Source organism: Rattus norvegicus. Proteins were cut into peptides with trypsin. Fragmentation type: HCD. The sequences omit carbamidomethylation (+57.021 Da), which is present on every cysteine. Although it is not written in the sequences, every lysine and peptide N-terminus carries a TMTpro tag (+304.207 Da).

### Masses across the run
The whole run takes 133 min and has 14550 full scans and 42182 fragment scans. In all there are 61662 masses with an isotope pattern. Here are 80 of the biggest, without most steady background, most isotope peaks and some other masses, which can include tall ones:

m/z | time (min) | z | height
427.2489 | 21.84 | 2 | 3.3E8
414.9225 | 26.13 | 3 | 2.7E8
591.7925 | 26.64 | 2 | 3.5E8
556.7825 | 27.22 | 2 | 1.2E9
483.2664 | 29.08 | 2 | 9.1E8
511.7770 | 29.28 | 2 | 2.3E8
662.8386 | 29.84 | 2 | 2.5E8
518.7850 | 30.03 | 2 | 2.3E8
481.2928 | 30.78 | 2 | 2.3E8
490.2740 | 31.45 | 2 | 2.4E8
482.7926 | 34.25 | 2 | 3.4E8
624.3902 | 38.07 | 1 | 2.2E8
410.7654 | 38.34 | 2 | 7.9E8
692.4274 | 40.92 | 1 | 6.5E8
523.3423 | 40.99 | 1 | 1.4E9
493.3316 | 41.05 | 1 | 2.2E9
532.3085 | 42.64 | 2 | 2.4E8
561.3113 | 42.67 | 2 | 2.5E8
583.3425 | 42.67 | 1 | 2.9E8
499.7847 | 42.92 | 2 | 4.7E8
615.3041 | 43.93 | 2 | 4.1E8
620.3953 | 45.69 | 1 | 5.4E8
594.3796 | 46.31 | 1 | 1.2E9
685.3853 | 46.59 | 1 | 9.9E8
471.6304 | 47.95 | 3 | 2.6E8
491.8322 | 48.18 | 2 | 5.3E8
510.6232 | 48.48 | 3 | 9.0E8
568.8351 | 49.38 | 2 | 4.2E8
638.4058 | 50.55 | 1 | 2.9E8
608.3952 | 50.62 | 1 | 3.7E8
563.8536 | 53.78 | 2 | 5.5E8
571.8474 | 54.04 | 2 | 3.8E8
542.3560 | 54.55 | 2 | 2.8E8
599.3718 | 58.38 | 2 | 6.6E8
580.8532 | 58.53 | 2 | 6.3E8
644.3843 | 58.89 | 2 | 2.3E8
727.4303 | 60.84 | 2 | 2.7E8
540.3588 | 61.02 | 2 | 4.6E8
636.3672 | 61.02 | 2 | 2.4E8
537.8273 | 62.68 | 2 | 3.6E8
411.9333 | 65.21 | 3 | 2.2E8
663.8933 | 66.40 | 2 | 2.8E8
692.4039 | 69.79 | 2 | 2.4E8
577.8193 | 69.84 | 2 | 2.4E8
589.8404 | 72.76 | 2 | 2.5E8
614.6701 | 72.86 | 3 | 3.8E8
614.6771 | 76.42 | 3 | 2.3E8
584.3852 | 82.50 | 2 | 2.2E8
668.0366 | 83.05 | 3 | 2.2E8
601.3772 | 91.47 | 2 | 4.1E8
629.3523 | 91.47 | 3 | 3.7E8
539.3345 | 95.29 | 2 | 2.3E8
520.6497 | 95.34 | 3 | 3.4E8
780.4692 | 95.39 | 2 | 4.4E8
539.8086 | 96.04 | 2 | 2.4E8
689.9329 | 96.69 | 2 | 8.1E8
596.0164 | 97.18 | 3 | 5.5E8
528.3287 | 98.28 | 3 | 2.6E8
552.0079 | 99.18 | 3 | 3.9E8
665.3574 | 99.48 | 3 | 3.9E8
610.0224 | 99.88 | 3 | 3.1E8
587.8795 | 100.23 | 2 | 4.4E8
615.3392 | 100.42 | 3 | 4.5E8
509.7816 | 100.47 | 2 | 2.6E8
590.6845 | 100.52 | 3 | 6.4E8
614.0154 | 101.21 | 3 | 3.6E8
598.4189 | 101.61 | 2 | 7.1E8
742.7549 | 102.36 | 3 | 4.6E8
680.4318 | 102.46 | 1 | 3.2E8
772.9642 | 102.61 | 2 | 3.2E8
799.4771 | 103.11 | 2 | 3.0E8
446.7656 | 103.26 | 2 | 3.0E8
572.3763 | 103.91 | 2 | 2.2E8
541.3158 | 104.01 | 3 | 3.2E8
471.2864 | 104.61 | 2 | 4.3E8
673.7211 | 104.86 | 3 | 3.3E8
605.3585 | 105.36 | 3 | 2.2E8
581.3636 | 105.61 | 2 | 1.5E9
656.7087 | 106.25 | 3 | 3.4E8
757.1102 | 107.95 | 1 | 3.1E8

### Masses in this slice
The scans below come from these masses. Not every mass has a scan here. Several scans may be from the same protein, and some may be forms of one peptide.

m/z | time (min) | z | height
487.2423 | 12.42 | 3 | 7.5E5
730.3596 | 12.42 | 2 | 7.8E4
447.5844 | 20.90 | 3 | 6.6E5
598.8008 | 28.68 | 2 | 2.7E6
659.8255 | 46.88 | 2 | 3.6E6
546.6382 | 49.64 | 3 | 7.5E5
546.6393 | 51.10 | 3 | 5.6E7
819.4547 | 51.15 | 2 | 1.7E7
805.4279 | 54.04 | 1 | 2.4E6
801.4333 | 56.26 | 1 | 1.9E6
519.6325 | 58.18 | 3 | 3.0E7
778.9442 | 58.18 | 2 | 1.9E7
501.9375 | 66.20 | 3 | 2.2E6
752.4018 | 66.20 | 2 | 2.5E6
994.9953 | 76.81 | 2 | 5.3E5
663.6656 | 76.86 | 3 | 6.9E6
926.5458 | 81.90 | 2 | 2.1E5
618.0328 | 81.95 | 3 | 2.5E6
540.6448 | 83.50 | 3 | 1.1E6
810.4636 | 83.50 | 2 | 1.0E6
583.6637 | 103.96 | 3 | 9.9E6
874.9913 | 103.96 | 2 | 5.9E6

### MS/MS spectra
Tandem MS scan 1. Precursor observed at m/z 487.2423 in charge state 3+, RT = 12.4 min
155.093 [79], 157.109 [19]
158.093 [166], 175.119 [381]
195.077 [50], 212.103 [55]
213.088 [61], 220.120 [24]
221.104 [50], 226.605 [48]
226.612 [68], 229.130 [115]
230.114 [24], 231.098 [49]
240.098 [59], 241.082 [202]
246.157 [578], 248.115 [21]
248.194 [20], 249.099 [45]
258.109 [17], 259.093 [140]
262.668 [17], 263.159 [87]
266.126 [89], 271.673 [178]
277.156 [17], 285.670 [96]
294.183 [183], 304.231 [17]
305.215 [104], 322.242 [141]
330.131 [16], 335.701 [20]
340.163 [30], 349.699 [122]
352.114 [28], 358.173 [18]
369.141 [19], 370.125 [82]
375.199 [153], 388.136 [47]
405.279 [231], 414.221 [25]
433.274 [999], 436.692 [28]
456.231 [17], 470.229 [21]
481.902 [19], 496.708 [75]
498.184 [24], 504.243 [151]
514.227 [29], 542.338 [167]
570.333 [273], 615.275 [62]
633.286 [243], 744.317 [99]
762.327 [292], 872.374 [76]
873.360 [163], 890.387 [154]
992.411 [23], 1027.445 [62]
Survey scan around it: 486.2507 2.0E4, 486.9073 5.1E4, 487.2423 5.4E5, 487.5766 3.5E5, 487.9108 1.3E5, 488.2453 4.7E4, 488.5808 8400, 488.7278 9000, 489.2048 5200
Matched peaks: 157.109: y1-H2O | 158.093: y1-NH3 | 175.119: y1 | 229.130: y2-NH3 | 230.114: QE-CO internal | 231.098: EE-CO internal | 240.098: QE-H2O internal | 241.082: EE-H2O internal | 246.157: y2 | 258.109: QE internal | 259.093: EE internal | 266.126: HQ internal | 277.156: b2-NH3^2 | 285.670: b2^2 | 305.215: whole tag | 330.131: EEA internal | 349.699: b3^2 | 358.173: y3-NH3 | 370.125: EEE-H2O internal | 375.199: y3 | 388.136: EEE internal | 405.279: a1 | 414.221: b4^2 | 433.274: b1 | 436.692: y7-H2O^2 | 470.229: b5-NH3^2 | 504.243: y4 | 514.227: y8^2 | 542.338: a2 | 570.333: b2 | 615.275: y5-H2O | 633.286: y5 | 744.317: y6-H2O | 762.327: y6 | 872.374: y7-H2O | 873.360: y7-NH3 | 890.387: y7 | 1027.445: y8
Best hit: QHQEEEEAR (99%)
Protein: Voltage-dependent T-type calcium channel subunit alpha-1G (Cacna1g, O54898)

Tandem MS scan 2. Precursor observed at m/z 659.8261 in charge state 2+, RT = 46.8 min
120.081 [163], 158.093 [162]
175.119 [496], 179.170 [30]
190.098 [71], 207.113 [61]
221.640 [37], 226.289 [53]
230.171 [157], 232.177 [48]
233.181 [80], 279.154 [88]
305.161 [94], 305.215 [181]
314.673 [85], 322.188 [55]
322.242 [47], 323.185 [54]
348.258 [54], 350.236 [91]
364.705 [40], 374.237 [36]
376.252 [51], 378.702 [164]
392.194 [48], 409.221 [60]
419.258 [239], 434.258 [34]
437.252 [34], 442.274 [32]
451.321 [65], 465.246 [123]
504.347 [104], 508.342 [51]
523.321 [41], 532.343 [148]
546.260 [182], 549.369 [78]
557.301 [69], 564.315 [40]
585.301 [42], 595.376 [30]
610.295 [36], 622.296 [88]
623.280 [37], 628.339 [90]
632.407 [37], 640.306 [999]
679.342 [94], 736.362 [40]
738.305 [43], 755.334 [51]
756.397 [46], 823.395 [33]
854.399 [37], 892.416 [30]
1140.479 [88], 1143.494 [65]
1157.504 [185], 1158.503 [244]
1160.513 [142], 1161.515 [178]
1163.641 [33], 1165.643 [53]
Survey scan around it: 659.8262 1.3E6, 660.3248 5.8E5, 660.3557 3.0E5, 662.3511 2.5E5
Matched peaks: 120.081: immonium F | 158.093: y1-NH3 | 175.119: y1 | 305.161: y2-NH3 | 305.215: whole tag | 322.188: y2 | 392.194: y3-NH3 | 409.221: y3 | 437.252: a1 | 465.246: b1 | 564.315: b2 | 622.296: y6-H2O | 623.280: y6-NH3 | 640.306: y6 | 679.342: b3 | 736.362: b4 | 738.305: y7-NH3 | 755.334: y7 | 823.395: b5 | 854.399: y8 | 892.416: b6-H2O
Best hit: CVDGSSSFR (99%)
Protein: Metabotropic glutamate receptor 5 (Grm5, P31424)

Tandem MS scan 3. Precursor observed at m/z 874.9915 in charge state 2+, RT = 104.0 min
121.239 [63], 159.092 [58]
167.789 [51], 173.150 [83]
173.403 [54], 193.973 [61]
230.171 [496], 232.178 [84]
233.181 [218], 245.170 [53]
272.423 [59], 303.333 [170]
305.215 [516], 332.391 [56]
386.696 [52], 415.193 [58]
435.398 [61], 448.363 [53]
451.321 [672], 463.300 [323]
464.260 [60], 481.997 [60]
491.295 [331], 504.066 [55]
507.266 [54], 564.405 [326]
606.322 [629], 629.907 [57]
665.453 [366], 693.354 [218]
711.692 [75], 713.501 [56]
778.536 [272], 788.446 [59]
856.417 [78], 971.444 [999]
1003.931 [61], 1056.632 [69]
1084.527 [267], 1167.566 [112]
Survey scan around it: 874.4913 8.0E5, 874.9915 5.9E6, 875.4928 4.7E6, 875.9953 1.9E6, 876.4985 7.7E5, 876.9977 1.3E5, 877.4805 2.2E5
Matched peaks: 159.092: immonium W | 305.215: whole tag | 451.321: y1 | 463.300: a1 | 491.295: b1 | 564.405: y2 | 606.322: b2 | 665.453: y3 | 693.354: b3 | 778.536: y4 | 856.417: b4 | 971.444: b5 | 1056.632: y6 | 1084.527: b6 | 1167.566: b7-H2O
Best hit: WDSYDLTIK (99%)
Protein: Protocadherin 1 (Pcdh1, A0A8I5XVV3)

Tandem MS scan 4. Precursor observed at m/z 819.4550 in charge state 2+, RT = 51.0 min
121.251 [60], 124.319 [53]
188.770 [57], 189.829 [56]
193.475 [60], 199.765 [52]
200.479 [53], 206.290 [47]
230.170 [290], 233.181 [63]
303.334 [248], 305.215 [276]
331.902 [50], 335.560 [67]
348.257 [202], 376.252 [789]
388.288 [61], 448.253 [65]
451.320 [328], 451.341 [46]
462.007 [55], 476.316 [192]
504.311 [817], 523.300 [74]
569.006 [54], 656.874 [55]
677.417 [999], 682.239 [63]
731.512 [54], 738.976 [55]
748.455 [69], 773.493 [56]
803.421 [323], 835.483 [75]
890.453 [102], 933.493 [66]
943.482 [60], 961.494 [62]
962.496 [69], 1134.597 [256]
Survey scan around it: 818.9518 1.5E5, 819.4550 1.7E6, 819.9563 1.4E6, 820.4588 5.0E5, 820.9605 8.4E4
Matched peaks: 305.215: whole tag | 348.257: a1 | 376.252: b1 | 451.320: y1 | 476.316: a2 | 504.311: b2 | 677.417: y3 | 748.455: y4 | 803.421: b5 | 835.483: y5 | 890.453: b6 | 933.493: y6-NH3 | 943.482: b7-H2O | 961.494: b7 | 962.496: b7+i | 1134.597: y8
Best hit: AQPSDSAPEK (99%)
Protein: Myc box-dependent-interacting protein 1 (Bin1, O08839)

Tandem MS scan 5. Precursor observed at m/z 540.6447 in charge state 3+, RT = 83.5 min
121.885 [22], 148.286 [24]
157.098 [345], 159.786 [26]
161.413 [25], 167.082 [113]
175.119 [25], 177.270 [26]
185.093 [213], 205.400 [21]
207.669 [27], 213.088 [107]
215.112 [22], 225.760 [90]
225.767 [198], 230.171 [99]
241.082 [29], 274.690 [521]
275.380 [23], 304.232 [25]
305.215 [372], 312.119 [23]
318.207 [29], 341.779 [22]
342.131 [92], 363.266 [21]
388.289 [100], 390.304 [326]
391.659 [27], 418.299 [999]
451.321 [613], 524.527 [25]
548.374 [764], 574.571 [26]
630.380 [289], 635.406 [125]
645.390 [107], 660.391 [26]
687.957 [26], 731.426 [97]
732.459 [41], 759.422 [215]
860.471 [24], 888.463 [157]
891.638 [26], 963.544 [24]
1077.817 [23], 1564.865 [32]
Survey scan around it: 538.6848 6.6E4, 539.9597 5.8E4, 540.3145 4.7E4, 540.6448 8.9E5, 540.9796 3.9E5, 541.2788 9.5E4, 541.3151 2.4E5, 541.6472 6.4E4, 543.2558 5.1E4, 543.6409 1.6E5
Matched peaks: 157.098: PS-CO internal | 167.082: PS-H2O internal | 185.093: PS internal | 213.088: PD internal | 274.690: y2^2 | 305.215: whole tag | 318.207: y3^2 | 342.131: PDE internal | 390.304: a1 | 418.299: b1 | 451.321: y1 | 548.374: y2 | 630.380: b3 | 635.406: y3 | 731.426: a4 | 732.459: y4 | 759.422: b4 | 860.471: a5 | 888.463: b5
Best hit: LPDEEPSPK (99%)
Protein: Formin 2 (Fmn2, A0A8I6AUE2)

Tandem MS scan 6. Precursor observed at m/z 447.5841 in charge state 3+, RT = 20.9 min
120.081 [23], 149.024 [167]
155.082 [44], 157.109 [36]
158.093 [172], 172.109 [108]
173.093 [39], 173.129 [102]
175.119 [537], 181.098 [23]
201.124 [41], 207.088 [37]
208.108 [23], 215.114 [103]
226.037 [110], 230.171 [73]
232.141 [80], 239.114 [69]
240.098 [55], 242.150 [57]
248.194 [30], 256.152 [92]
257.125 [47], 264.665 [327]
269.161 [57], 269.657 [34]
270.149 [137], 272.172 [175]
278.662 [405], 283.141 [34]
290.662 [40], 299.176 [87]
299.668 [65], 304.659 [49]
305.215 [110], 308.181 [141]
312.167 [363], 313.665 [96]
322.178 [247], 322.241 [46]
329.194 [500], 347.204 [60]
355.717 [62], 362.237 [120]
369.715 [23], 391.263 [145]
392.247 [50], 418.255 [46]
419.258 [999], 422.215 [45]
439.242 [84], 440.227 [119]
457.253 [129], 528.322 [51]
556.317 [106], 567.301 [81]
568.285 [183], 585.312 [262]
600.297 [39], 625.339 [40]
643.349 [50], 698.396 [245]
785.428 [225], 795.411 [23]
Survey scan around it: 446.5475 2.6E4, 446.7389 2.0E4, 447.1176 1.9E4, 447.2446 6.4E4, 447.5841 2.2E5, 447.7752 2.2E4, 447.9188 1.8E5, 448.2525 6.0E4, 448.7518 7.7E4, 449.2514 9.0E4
Matched peaks: 155.082: PG internal | 157.109: y1-H2O | 158.093: y1-NH3 | 173.129: SL-CO internal | 175.119: y1 | 201.124: SL internal | 215.114: y2-NH3 | 232.141: y2 | 242.150: LQ internal | 257.125: QQ internal | 269.657: b2-H2O^2 | 270.149: b2-NH3^2 | 278.662: b2^2 | 283.141: QPG internal | 305.215: whole tag | 312.167: y3-NH3 | 313.665: b3-NH3^2 | 322.178: b3^2 | 329.194: y3 | 369.715: b4-H2O^2 | 391.263: a1 | 419.258: b1 | 439.242: y4-H2O | 440.227: y4-NH3 | 457.253: y4 | 528.322: a2 | 556.317: b2 | 568.285: y5-NH3 | 585.312: y5 | 625.339: b3-H2O | 643.349: b3 | 698.396: y6 | 785.428: y7
Best hit: NHSLQQPGR (99%)
Protein: Microtubule-associated protein, RP/EB family, member 2 (AABR07031491.2, A0ABK0L5I8)

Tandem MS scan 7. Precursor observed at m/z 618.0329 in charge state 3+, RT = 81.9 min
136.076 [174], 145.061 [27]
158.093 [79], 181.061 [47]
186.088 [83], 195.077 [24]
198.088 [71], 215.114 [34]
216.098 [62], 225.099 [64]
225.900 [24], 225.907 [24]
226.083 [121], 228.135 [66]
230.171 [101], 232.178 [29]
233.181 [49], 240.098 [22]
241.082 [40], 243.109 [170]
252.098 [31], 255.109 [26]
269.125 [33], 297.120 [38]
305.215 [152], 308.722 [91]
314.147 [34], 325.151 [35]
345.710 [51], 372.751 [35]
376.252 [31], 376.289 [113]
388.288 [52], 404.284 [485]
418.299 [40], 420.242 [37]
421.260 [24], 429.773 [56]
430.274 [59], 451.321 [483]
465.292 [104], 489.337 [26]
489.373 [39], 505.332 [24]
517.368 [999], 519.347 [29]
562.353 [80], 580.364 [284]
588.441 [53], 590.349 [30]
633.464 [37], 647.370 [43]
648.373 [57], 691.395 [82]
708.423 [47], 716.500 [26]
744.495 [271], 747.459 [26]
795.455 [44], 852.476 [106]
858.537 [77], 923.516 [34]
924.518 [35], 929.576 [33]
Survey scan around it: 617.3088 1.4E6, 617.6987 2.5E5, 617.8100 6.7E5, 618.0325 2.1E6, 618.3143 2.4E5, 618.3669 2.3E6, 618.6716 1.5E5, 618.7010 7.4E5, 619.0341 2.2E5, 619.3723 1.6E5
Matched peaks: 145.061: GS internal | 158.093: NA-CO internal | 186.088: NA internal | 198.088: SQ-H2O internal | 215.114: QN-CO internal | 216.098: SQ internal | 228.135: VQ internal | 243.109: QN internal | 305.215: whole tag | 314.147: QNA internal | 345.710: y3-H2O^2 | 376.289: a1 | 404.284: b1 | 451.321: y1 | 489.373: a2 | 517.368: b2 | 562.353: y2-H2O | 580.364: y2 | 588.441: a3 | 691.395: y3-NH3 | 708.423: y3 | 716.500: a4 | 744.495: b4 | 795.455: y4 | 852.476: y5 | 858.537: b5 | 923.516: y6 | 924.518: y6+i | 929.576: b6
Best hit: VLVQNAAGSQEK (99%)
Protein: Talin 1 (Tln1, G3V852)

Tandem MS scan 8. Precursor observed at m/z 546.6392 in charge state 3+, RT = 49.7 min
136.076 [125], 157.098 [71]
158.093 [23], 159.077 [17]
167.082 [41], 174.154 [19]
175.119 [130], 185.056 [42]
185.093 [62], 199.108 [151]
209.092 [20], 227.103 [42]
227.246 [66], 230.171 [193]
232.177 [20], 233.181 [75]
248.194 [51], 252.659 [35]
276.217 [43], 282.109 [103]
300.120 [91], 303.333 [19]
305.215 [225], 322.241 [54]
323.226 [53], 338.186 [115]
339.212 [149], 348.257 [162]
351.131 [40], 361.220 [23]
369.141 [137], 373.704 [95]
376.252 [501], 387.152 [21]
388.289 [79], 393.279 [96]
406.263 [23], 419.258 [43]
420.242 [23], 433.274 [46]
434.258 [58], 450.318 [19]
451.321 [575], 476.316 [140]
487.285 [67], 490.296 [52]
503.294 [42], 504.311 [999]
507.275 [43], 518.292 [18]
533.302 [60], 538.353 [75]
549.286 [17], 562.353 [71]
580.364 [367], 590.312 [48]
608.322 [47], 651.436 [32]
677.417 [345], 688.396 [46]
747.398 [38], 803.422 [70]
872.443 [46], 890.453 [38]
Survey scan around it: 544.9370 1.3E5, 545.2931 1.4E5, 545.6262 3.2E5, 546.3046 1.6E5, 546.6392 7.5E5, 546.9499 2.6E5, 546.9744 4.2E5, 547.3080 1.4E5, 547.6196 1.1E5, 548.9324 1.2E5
Same neutral mass as scan 4, at another charge. Recurring here: that scan's b1, b2, b5, b6, y1 and y3.
Matched peaks: 157.098: PS-CO internal | 159.077: SA internal | 167.082: PS-H2O internal | 185.093: PS internal | 199.108: PE-CO internal | 209.092: PE-H2O internal | 227.103: PE internal | 282.109: PSD-H2O internal | 300.120: PSD internal | 305.215: whole tag | 339.212: y3^2 | 348.257: a1 | 376.252: b1 | 387.152: PSDS internal | 451.321: y1 | 476.316: a2 | 487.285: b2-NH3 | 504.311: b2 | 562.353: y2-H2O | 580.364: y2 | 677.417: y3 | 688.396: b4 | 803.422: b5 | 872.443: b6-H2O | 890.453: b6
Best hit: AQPSDSAPEK (99%)
Protein: Myc box-dependent-interacting protein 1 (Bin1, O08839)

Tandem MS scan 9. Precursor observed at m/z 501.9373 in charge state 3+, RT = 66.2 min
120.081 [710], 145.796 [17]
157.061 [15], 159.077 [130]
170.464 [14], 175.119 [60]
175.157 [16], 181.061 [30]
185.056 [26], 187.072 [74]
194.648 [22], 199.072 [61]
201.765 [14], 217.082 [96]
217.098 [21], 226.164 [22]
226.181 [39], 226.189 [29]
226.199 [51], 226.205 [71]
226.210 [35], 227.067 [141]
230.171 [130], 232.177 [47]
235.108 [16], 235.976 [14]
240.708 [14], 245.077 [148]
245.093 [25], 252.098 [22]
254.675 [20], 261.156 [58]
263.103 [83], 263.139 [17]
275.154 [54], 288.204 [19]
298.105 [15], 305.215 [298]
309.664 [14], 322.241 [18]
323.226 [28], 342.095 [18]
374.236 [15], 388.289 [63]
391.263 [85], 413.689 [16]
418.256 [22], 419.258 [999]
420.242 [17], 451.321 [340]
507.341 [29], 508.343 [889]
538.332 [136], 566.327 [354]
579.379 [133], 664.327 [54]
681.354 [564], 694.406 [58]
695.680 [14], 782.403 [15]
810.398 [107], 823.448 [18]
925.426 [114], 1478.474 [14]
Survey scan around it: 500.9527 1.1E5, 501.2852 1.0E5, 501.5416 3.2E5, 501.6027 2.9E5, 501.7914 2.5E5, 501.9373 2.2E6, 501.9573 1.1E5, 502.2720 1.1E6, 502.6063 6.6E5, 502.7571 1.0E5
Matched peaks: 120.081: immonium F | 159.077: DA-CO internal | 187.072: DA internal | 217.082: DE-CO internal | 226.164: y1^2 | 227.067: DE-H2O internal | 235.108: FD-CO internal | 245.077: DE internal | 254.675: y2^2 | 263.103: FD internal | 275.154: y5^3 | 305.215: whole tag | 391.263: a1 | 419.258: b1 | 451.321: y1 | 508.343: y2 | 538.332: a2 | 566.327: b2 | 579.379: y3 | 664.327: b3-NH3 | 681.354: b3 | 694.406: y4 | 782.403: a4 | 810.398: b4 | 823.448: y5 | 925.426: b5
Best hit: NFDEDAGK (99%)
Protein: Formin 2 (Fmn2, A0A8I6AUE2)

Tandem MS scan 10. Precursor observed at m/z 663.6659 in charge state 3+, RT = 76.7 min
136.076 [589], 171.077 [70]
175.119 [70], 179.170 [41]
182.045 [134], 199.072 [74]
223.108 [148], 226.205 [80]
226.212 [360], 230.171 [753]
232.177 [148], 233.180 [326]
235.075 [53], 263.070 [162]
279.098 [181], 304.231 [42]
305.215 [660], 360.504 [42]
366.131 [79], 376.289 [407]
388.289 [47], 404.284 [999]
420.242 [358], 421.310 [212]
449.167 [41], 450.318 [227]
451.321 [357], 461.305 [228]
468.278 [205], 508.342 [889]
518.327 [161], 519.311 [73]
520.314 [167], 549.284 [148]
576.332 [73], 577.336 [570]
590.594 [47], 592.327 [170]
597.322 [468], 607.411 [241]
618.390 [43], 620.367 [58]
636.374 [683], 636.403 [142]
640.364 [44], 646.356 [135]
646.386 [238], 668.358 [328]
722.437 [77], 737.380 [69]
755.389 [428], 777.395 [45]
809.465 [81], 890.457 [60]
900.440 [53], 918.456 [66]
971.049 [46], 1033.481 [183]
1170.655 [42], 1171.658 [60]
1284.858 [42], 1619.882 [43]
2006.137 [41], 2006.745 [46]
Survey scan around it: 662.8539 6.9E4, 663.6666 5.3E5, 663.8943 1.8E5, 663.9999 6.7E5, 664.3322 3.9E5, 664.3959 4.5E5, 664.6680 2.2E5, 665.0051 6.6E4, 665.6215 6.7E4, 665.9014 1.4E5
Matched peaks: 136.076: immonium Y | 305.215: whole tag | 366.131: SYD internal | 449.167: M[Oxidation]SDV internal | 451.321: y1 | 468.278: b1 | 508.342: y2 | 597.322: b2 | 607.411: y3 | 640.364: a3 | 668.358: b3 | 722.437: y4 | 737.380: b4-H2O | 755.389: b4 | 809.465: y5 | 890.457: a5 | 900.440: b5-H2O | 918.456: b5 | 1033.481: b6
Best hit: YEASYDM[Oxidation]SDVGK (99%)
Protein: ATP-dependent 6-phosphofructokinase, platelet type (Pfkp, P47860)

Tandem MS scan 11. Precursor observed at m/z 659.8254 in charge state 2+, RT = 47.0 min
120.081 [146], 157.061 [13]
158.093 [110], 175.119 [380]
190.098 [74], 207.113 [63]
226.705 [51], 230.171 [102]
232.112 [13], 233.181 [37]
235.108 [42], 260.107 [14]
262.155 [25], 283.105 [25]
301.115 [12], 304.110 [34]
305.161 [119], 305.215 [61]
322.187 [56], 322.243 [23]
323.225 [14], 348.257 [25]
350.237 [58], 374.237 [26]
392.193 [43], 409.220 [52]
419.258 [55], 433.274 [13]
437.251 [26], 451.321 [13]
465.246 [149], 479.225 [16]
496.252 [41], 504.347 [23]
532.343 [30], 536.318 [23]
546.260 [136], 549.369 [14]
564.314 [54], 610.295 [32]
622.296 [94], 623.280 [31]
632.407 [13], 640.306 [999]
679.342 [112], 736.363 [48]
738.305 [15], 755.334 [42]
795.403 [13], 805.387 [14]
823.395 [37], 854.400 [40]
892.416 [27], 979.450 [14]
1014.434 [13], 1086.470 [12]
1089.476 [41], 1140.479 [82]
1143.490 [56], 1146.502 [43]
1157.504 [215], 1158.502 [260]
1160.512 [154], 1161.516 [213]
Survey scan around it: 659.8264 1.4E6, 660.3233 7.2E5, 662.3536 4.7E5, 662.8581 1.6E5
The same precursor as scan 2 and at about the same time. Recurring here: scan 2's b4, b5, y1, y2, y3, y6, y7 and y8.
Matched peaks: 120.081: immonium F | 158.093: y1-NH3 | 175.119: y1 | 207.113: SF-CO internal | 235.108: SF internal | 305.161: y2-NH3 | 305.215: whole tag | 322.187: y2 | 392.193: y3-NH3 | 409.220: y3 | 437.251: a1 | 465.246: b1 | 479.225: y4-NH3 | 496.252: y4 | 536.318: a2 | 564.314: b2 | 622.296: y6-H2O | 623.280: y6-NH3 | 640.306: y6 | 679.342: b3 | 736.363: b4 | 738.305: y7-NH3 | 755.334: y7 | 795.403: a5 | 805.387: b5-H2O | 823.395: b5 | 854.400: y8 | 892.416: b6-H2O | 979.450: b7-H2O
Best hit: CVDGSSSFR (99%)
Protein: Metabotropic glutamate receptor 5 (Grm5, P31424)

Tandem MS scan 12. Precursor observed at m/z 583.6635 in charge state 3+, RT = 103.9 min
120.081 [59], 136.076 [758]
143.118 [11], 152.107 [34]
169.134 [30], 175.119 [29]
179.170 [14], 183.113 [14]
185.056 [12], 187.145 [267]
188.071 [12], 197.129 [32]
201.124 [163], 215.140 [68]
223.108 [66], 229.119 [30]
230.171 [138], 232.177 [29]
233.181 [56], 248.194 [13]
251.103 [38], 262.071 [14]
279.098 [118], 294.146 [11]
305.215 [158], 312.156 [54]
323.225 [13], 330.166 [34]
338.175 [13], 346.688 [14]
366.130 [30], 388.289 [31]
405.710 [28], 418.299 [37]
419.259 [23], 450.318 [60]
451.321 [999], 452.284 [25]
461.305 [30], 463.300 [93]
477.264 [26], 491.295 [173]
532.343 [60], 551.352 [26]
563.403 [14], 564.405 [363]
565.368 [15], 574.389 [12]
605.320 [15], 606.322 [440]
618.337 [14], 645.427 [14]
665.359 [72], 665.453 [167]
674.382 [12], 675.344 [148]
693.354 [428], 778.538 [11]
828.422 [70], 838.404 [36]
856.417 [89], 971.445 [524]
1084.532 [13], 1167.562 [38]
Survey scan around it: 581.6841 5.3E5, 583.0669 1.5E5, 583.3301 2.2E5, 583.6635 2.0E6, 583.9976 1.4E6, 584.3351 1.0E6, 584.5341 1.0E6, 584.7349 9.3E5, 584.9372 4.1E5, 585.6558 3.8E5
The same neutral mass as scan 3, in a different charge state and at about the same time. The peaks in common include that scan's b3, b4, b5, b6, y1, y2, y3 and y4.
Matched peaks: 136.076: immonium Y | 187.145: LT-CO internal | 197.129: LT-H2O internal | 201.124: DL-CO internal | 215.140: LT internal | 223.108: SY-CO internal | 229.119: DL internal | 251.103: SY internal | 279.098: YD internal | 305.215: whole tag | 312.156: DLT-H2O internal | 330.166: DLT internal | 366.130: DSY internal | 451.321: y1 | 463.300: a1 | 491.295: b1 | 564.405: y2 | 606.322: b2 | 665.359: a3 | 665.453: y3 | 675.344: b3-H2O | 693.354: b3 | 778.538: y4 | 828.422: a4 | 838.404: b4-H2O | 856.417: b4 | 971.445: b5 | 1084.532: b6 | 1167.562: b7-H2O
Best hit: WDSYDLTIK (99%)
Protein: Protocadherin 1 (Pcdh1, A0A8I5XVV3)

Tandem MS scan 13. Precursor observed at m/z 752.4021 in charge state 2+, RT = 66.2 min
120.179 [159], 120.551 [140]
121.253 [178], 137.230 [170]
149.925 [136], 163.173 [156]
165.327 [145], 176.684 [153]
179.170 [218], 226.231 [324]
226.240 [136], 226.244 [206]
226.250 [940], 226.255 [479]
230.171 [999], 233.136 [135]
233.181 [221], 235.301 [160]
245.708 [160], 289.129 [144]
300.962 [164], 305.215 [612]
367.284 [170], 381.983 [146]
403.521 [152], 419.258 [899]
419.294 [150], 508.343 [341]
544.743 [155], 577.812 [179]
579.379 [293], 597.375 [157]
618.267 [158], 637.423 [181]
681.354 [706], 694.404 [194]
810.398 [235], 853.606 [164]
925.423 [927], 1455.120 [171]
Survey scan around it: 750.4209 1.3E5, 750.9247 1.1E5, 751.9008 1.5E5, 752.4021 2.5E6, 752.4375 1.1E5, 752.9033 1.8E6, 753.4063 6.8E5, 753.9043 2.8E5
The same neutral mass as scan 9, in a different charge state and at about the same time. Shared peaks include that scan's b1, b3, b4, b5, y2, y3 and y4.
Matched peaks: 305.215: whole tag | 419.258: b1 | 508.343: y2 | 579.379: y3 | 681.354: b3 | 694.404: y4 | 810.398: b4 | 925.423: b5
Best hit: NFDEDAGK (95%)
Protein: Formin 2 (Fmn2, A0A8I6AUE2)

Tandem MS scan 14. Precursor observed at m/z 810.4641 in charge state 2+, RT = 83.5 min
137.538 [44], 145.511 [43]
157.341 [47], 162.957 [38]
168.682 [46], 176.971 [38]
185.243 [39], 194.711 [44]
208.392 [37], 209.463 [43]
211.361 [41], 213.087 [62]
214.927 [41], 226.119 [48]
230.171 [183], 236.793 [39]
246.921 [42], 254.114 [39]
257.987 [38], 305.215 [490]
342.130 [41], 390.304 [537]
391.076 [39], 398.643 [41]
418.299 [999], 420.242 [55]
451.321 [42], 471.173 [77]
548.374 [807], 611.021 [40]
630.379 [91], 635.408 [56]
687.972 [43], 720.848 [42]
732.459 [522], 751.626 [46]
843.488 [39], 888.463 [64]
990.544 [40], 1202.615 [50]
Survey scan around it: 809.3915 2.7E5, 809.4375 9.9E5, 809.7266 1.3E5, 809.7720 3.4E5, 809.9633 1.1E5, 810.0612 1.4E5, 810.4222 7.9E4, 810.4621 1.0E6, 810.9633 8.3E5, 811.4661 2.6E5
Same neutral mass as scan 5, at another charge and at about the same time. Shared peaks include that scan's b1, b3, b5, y1, y2, y3 and y4.
Matched peaks: 213.087: PD internal | 305.215: whole tag | 342.130: PDE internal | 390.304: a1 | 418.299: b1 | 451.321: y1 | 471.173: PDEE internal | 548.374: y2 | 630.379: b3 | 635.408: y3 | 732.459: y4 | 843.488: y5-H2O | 888.463: b5 | 990.544: y6 | 1202.615: y8
Best hit: LPDEEPSPK (99%)
Protein: Formin 2 (Fmn2, A0A8I6AUE2)

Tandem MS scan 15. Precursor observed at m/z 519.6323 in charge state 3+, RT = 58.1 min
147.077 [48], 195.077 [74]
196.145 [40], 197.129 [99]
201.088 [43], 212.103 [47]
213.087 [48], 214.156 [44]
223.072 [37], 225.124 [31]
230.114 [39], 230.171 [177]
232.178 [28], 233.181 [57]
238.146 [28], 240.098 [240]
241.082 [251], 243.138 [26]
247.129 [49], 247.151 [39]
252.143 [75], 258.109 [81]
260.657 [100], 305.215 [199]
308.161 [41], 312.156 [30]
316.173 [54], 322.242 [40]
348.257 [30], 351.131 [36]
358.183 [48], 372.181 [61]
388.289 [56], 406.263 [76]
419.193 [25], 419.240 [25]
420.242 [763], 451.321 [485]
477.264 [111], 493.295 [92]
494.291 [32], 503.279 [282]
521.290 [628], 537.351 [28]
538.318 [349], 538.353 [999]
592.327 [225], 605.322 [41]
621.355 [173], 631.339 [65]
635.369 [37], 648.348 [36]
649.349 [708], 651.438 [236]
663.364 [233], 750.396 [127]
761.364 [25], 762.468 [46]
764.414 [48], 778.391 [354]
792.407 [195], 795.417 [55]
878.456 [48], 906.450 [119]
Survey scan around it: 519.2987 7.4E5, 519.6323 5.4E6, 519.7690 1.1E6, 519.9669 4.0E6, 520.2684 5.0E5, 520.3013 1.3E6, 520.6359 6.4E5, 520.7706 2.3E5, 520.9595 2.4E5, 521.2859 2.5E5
Matched peaks: 212.103: TQ-H2O internal | 230.114: TQ internal | 240.098: QE-H2O internal | 258.109: QE internal | 305.215: whole tag | 420.242: b1 | 451.321: y1 | 493.295: a2 | 503.279: b2-H2O | 521.290: b2 | 538.353: y2 | 621.355: a3 | 631.339: b3-H2O | 649.349: b3 | 651.438: y3 | 750.396: a4 | 761.364: b4-NH3 | 762.468: y4-NH3 | 778.391: b4 | 878.456: a5 | 906.450: b5
Best hit: DTQEQLSK (99%)
Protein: Rho-associated protein kinase 2 (Rock2, Q62868)

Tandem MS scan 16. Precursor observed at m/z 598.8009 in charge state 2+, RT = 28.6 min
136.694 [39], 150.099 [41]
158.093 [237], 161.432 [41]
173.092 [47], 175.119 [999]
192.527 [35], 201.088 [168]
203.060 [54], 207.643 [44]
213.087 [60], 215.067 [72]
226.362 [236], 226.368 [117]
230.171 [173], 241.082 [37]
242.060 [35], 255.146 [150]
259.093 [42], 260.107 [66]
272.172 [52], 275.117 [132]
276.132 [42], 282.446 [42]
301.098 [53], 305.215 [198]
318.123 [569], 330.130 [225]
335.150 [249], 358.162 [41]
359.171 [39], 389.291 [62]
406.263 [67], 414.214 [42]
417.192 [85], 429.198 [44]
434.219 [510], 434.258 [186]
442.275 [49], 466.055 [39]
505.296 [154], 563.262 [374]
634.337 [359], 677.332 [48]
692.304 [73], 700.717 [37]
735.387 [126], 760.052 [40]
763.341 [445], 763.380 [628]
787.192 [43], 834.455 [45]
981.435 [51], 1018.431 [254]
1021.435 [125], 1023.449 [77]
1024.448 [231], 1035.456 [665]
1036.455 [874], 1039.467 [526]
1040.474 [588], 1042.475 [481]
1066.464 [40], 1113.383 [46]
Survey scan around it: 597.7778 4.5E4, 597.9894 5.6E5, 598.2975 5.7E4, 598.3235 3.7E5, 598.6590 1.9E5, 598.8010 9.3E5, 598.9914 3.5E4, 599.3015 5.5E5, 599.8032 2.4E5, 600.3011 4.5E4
Matched peaks: 158.093: y1-NH3 | 173.092: AE-CO internal | 175.119: y1 | 201.088: AE internal | 241.082: EE-H2O internal | 259.093: EE internal | 260.107: VC internal | 305.215: whole tag | 318.123: y2-NH3 | 330.130: AEE internal | 335.150: y2 | 358.162: EEV internal | 406.263: a1 | 417.192: y3-NH3 | 429.198: AEEV internal | 434.219: y3 | 434.258: b1 | 505.296: b2 | 563.262: y4 | 634.337: b3 | 692.304: y5 | 735.387: a4 | 763.341: y6 | 763.380: b4
Best hit: EAEEVCR (90%)
Protein: Formin 2 (Fmn2, A0A8I6AUE2)

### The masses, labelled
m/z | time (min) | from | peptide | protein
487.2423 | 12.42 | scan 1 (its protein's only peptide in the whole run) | QHQEEEEAR | Cacna1g (rests on one peptide)
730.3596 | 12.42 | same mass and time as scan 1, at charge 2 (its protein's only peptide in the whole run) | QHQEEEEAR | Cacna1g (rests on one peptide)
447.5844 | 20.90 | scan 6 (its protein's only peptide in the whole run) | NHSLQQPGR | Microtubule-associated protein, RP/EB family, member 2 (A0ABK0L5I8) (rests on one peptide)
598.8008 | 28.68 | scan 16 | EAEEVCR | Fmn2
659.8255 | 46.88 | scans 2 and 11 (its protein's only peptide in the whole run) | CVDGSSSFR | Grm5 (rests on one peptide)
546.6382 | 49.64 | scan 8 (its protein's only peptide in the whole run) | AQPSDSAPEK | Bin1 (rests on one peptide)
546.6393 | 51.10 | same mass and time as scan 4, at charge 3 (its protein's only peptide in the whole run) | AQPSDSAPEK | Bin1 (rests on one peptide)
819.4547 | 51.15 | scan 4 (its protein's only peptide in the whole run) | AQPSDSAPEK | Bin1 (rests on one peptide)
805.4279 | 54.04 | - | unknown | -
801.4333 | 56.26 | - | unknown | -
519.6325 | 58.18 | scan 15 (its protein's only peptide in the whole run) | DTQEQLSK | Rock2 (rests on one peptide)
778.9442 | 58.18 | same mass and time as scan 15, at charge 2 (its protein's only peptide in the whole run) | DTQEQLSK | Rock2 (rests on one peptide)
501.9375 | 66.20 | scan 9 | NFDEDAGK | Fmn2
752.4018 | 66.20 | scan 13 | NFDEDAGK | Fmn2
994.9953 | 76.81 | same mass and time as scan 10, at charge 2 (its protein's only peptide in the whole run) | YEASYDM[Oxidation]SDVGK | Pfkp (rests on one peptide)
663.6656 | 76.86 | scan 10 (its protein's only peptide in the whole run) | YEASYDM[Oxidation]SDVGK | Pfkp (rests on one peptide)
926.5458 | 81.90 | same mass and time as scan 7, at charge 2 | VLVQNAAGSQEK | Tln1
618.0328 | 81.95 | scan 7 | VLVQNAAGSQEK | Tln1
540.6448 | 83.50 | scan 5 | LPDEEPSPK | Fmn2
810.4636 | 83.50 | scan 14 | LPDEEPSPK | Fmn2
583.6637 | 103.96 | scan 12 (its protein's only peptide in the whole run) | WDSYDLTIK | Pcdh1 (rests on one peptide)
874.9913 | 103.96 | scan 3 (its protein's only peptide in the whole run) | WDSYDLTIK | Pcdh1 (rests on one peptide)

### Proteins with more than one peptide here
- Scans 5, 9, 13, 14 and 16: 3 peptides of Formin 2 (Fmn2, A0A8I6AUE2). These scans cover residues 615-623, 1415-1422 and 1560-1566 of its 1592 residues.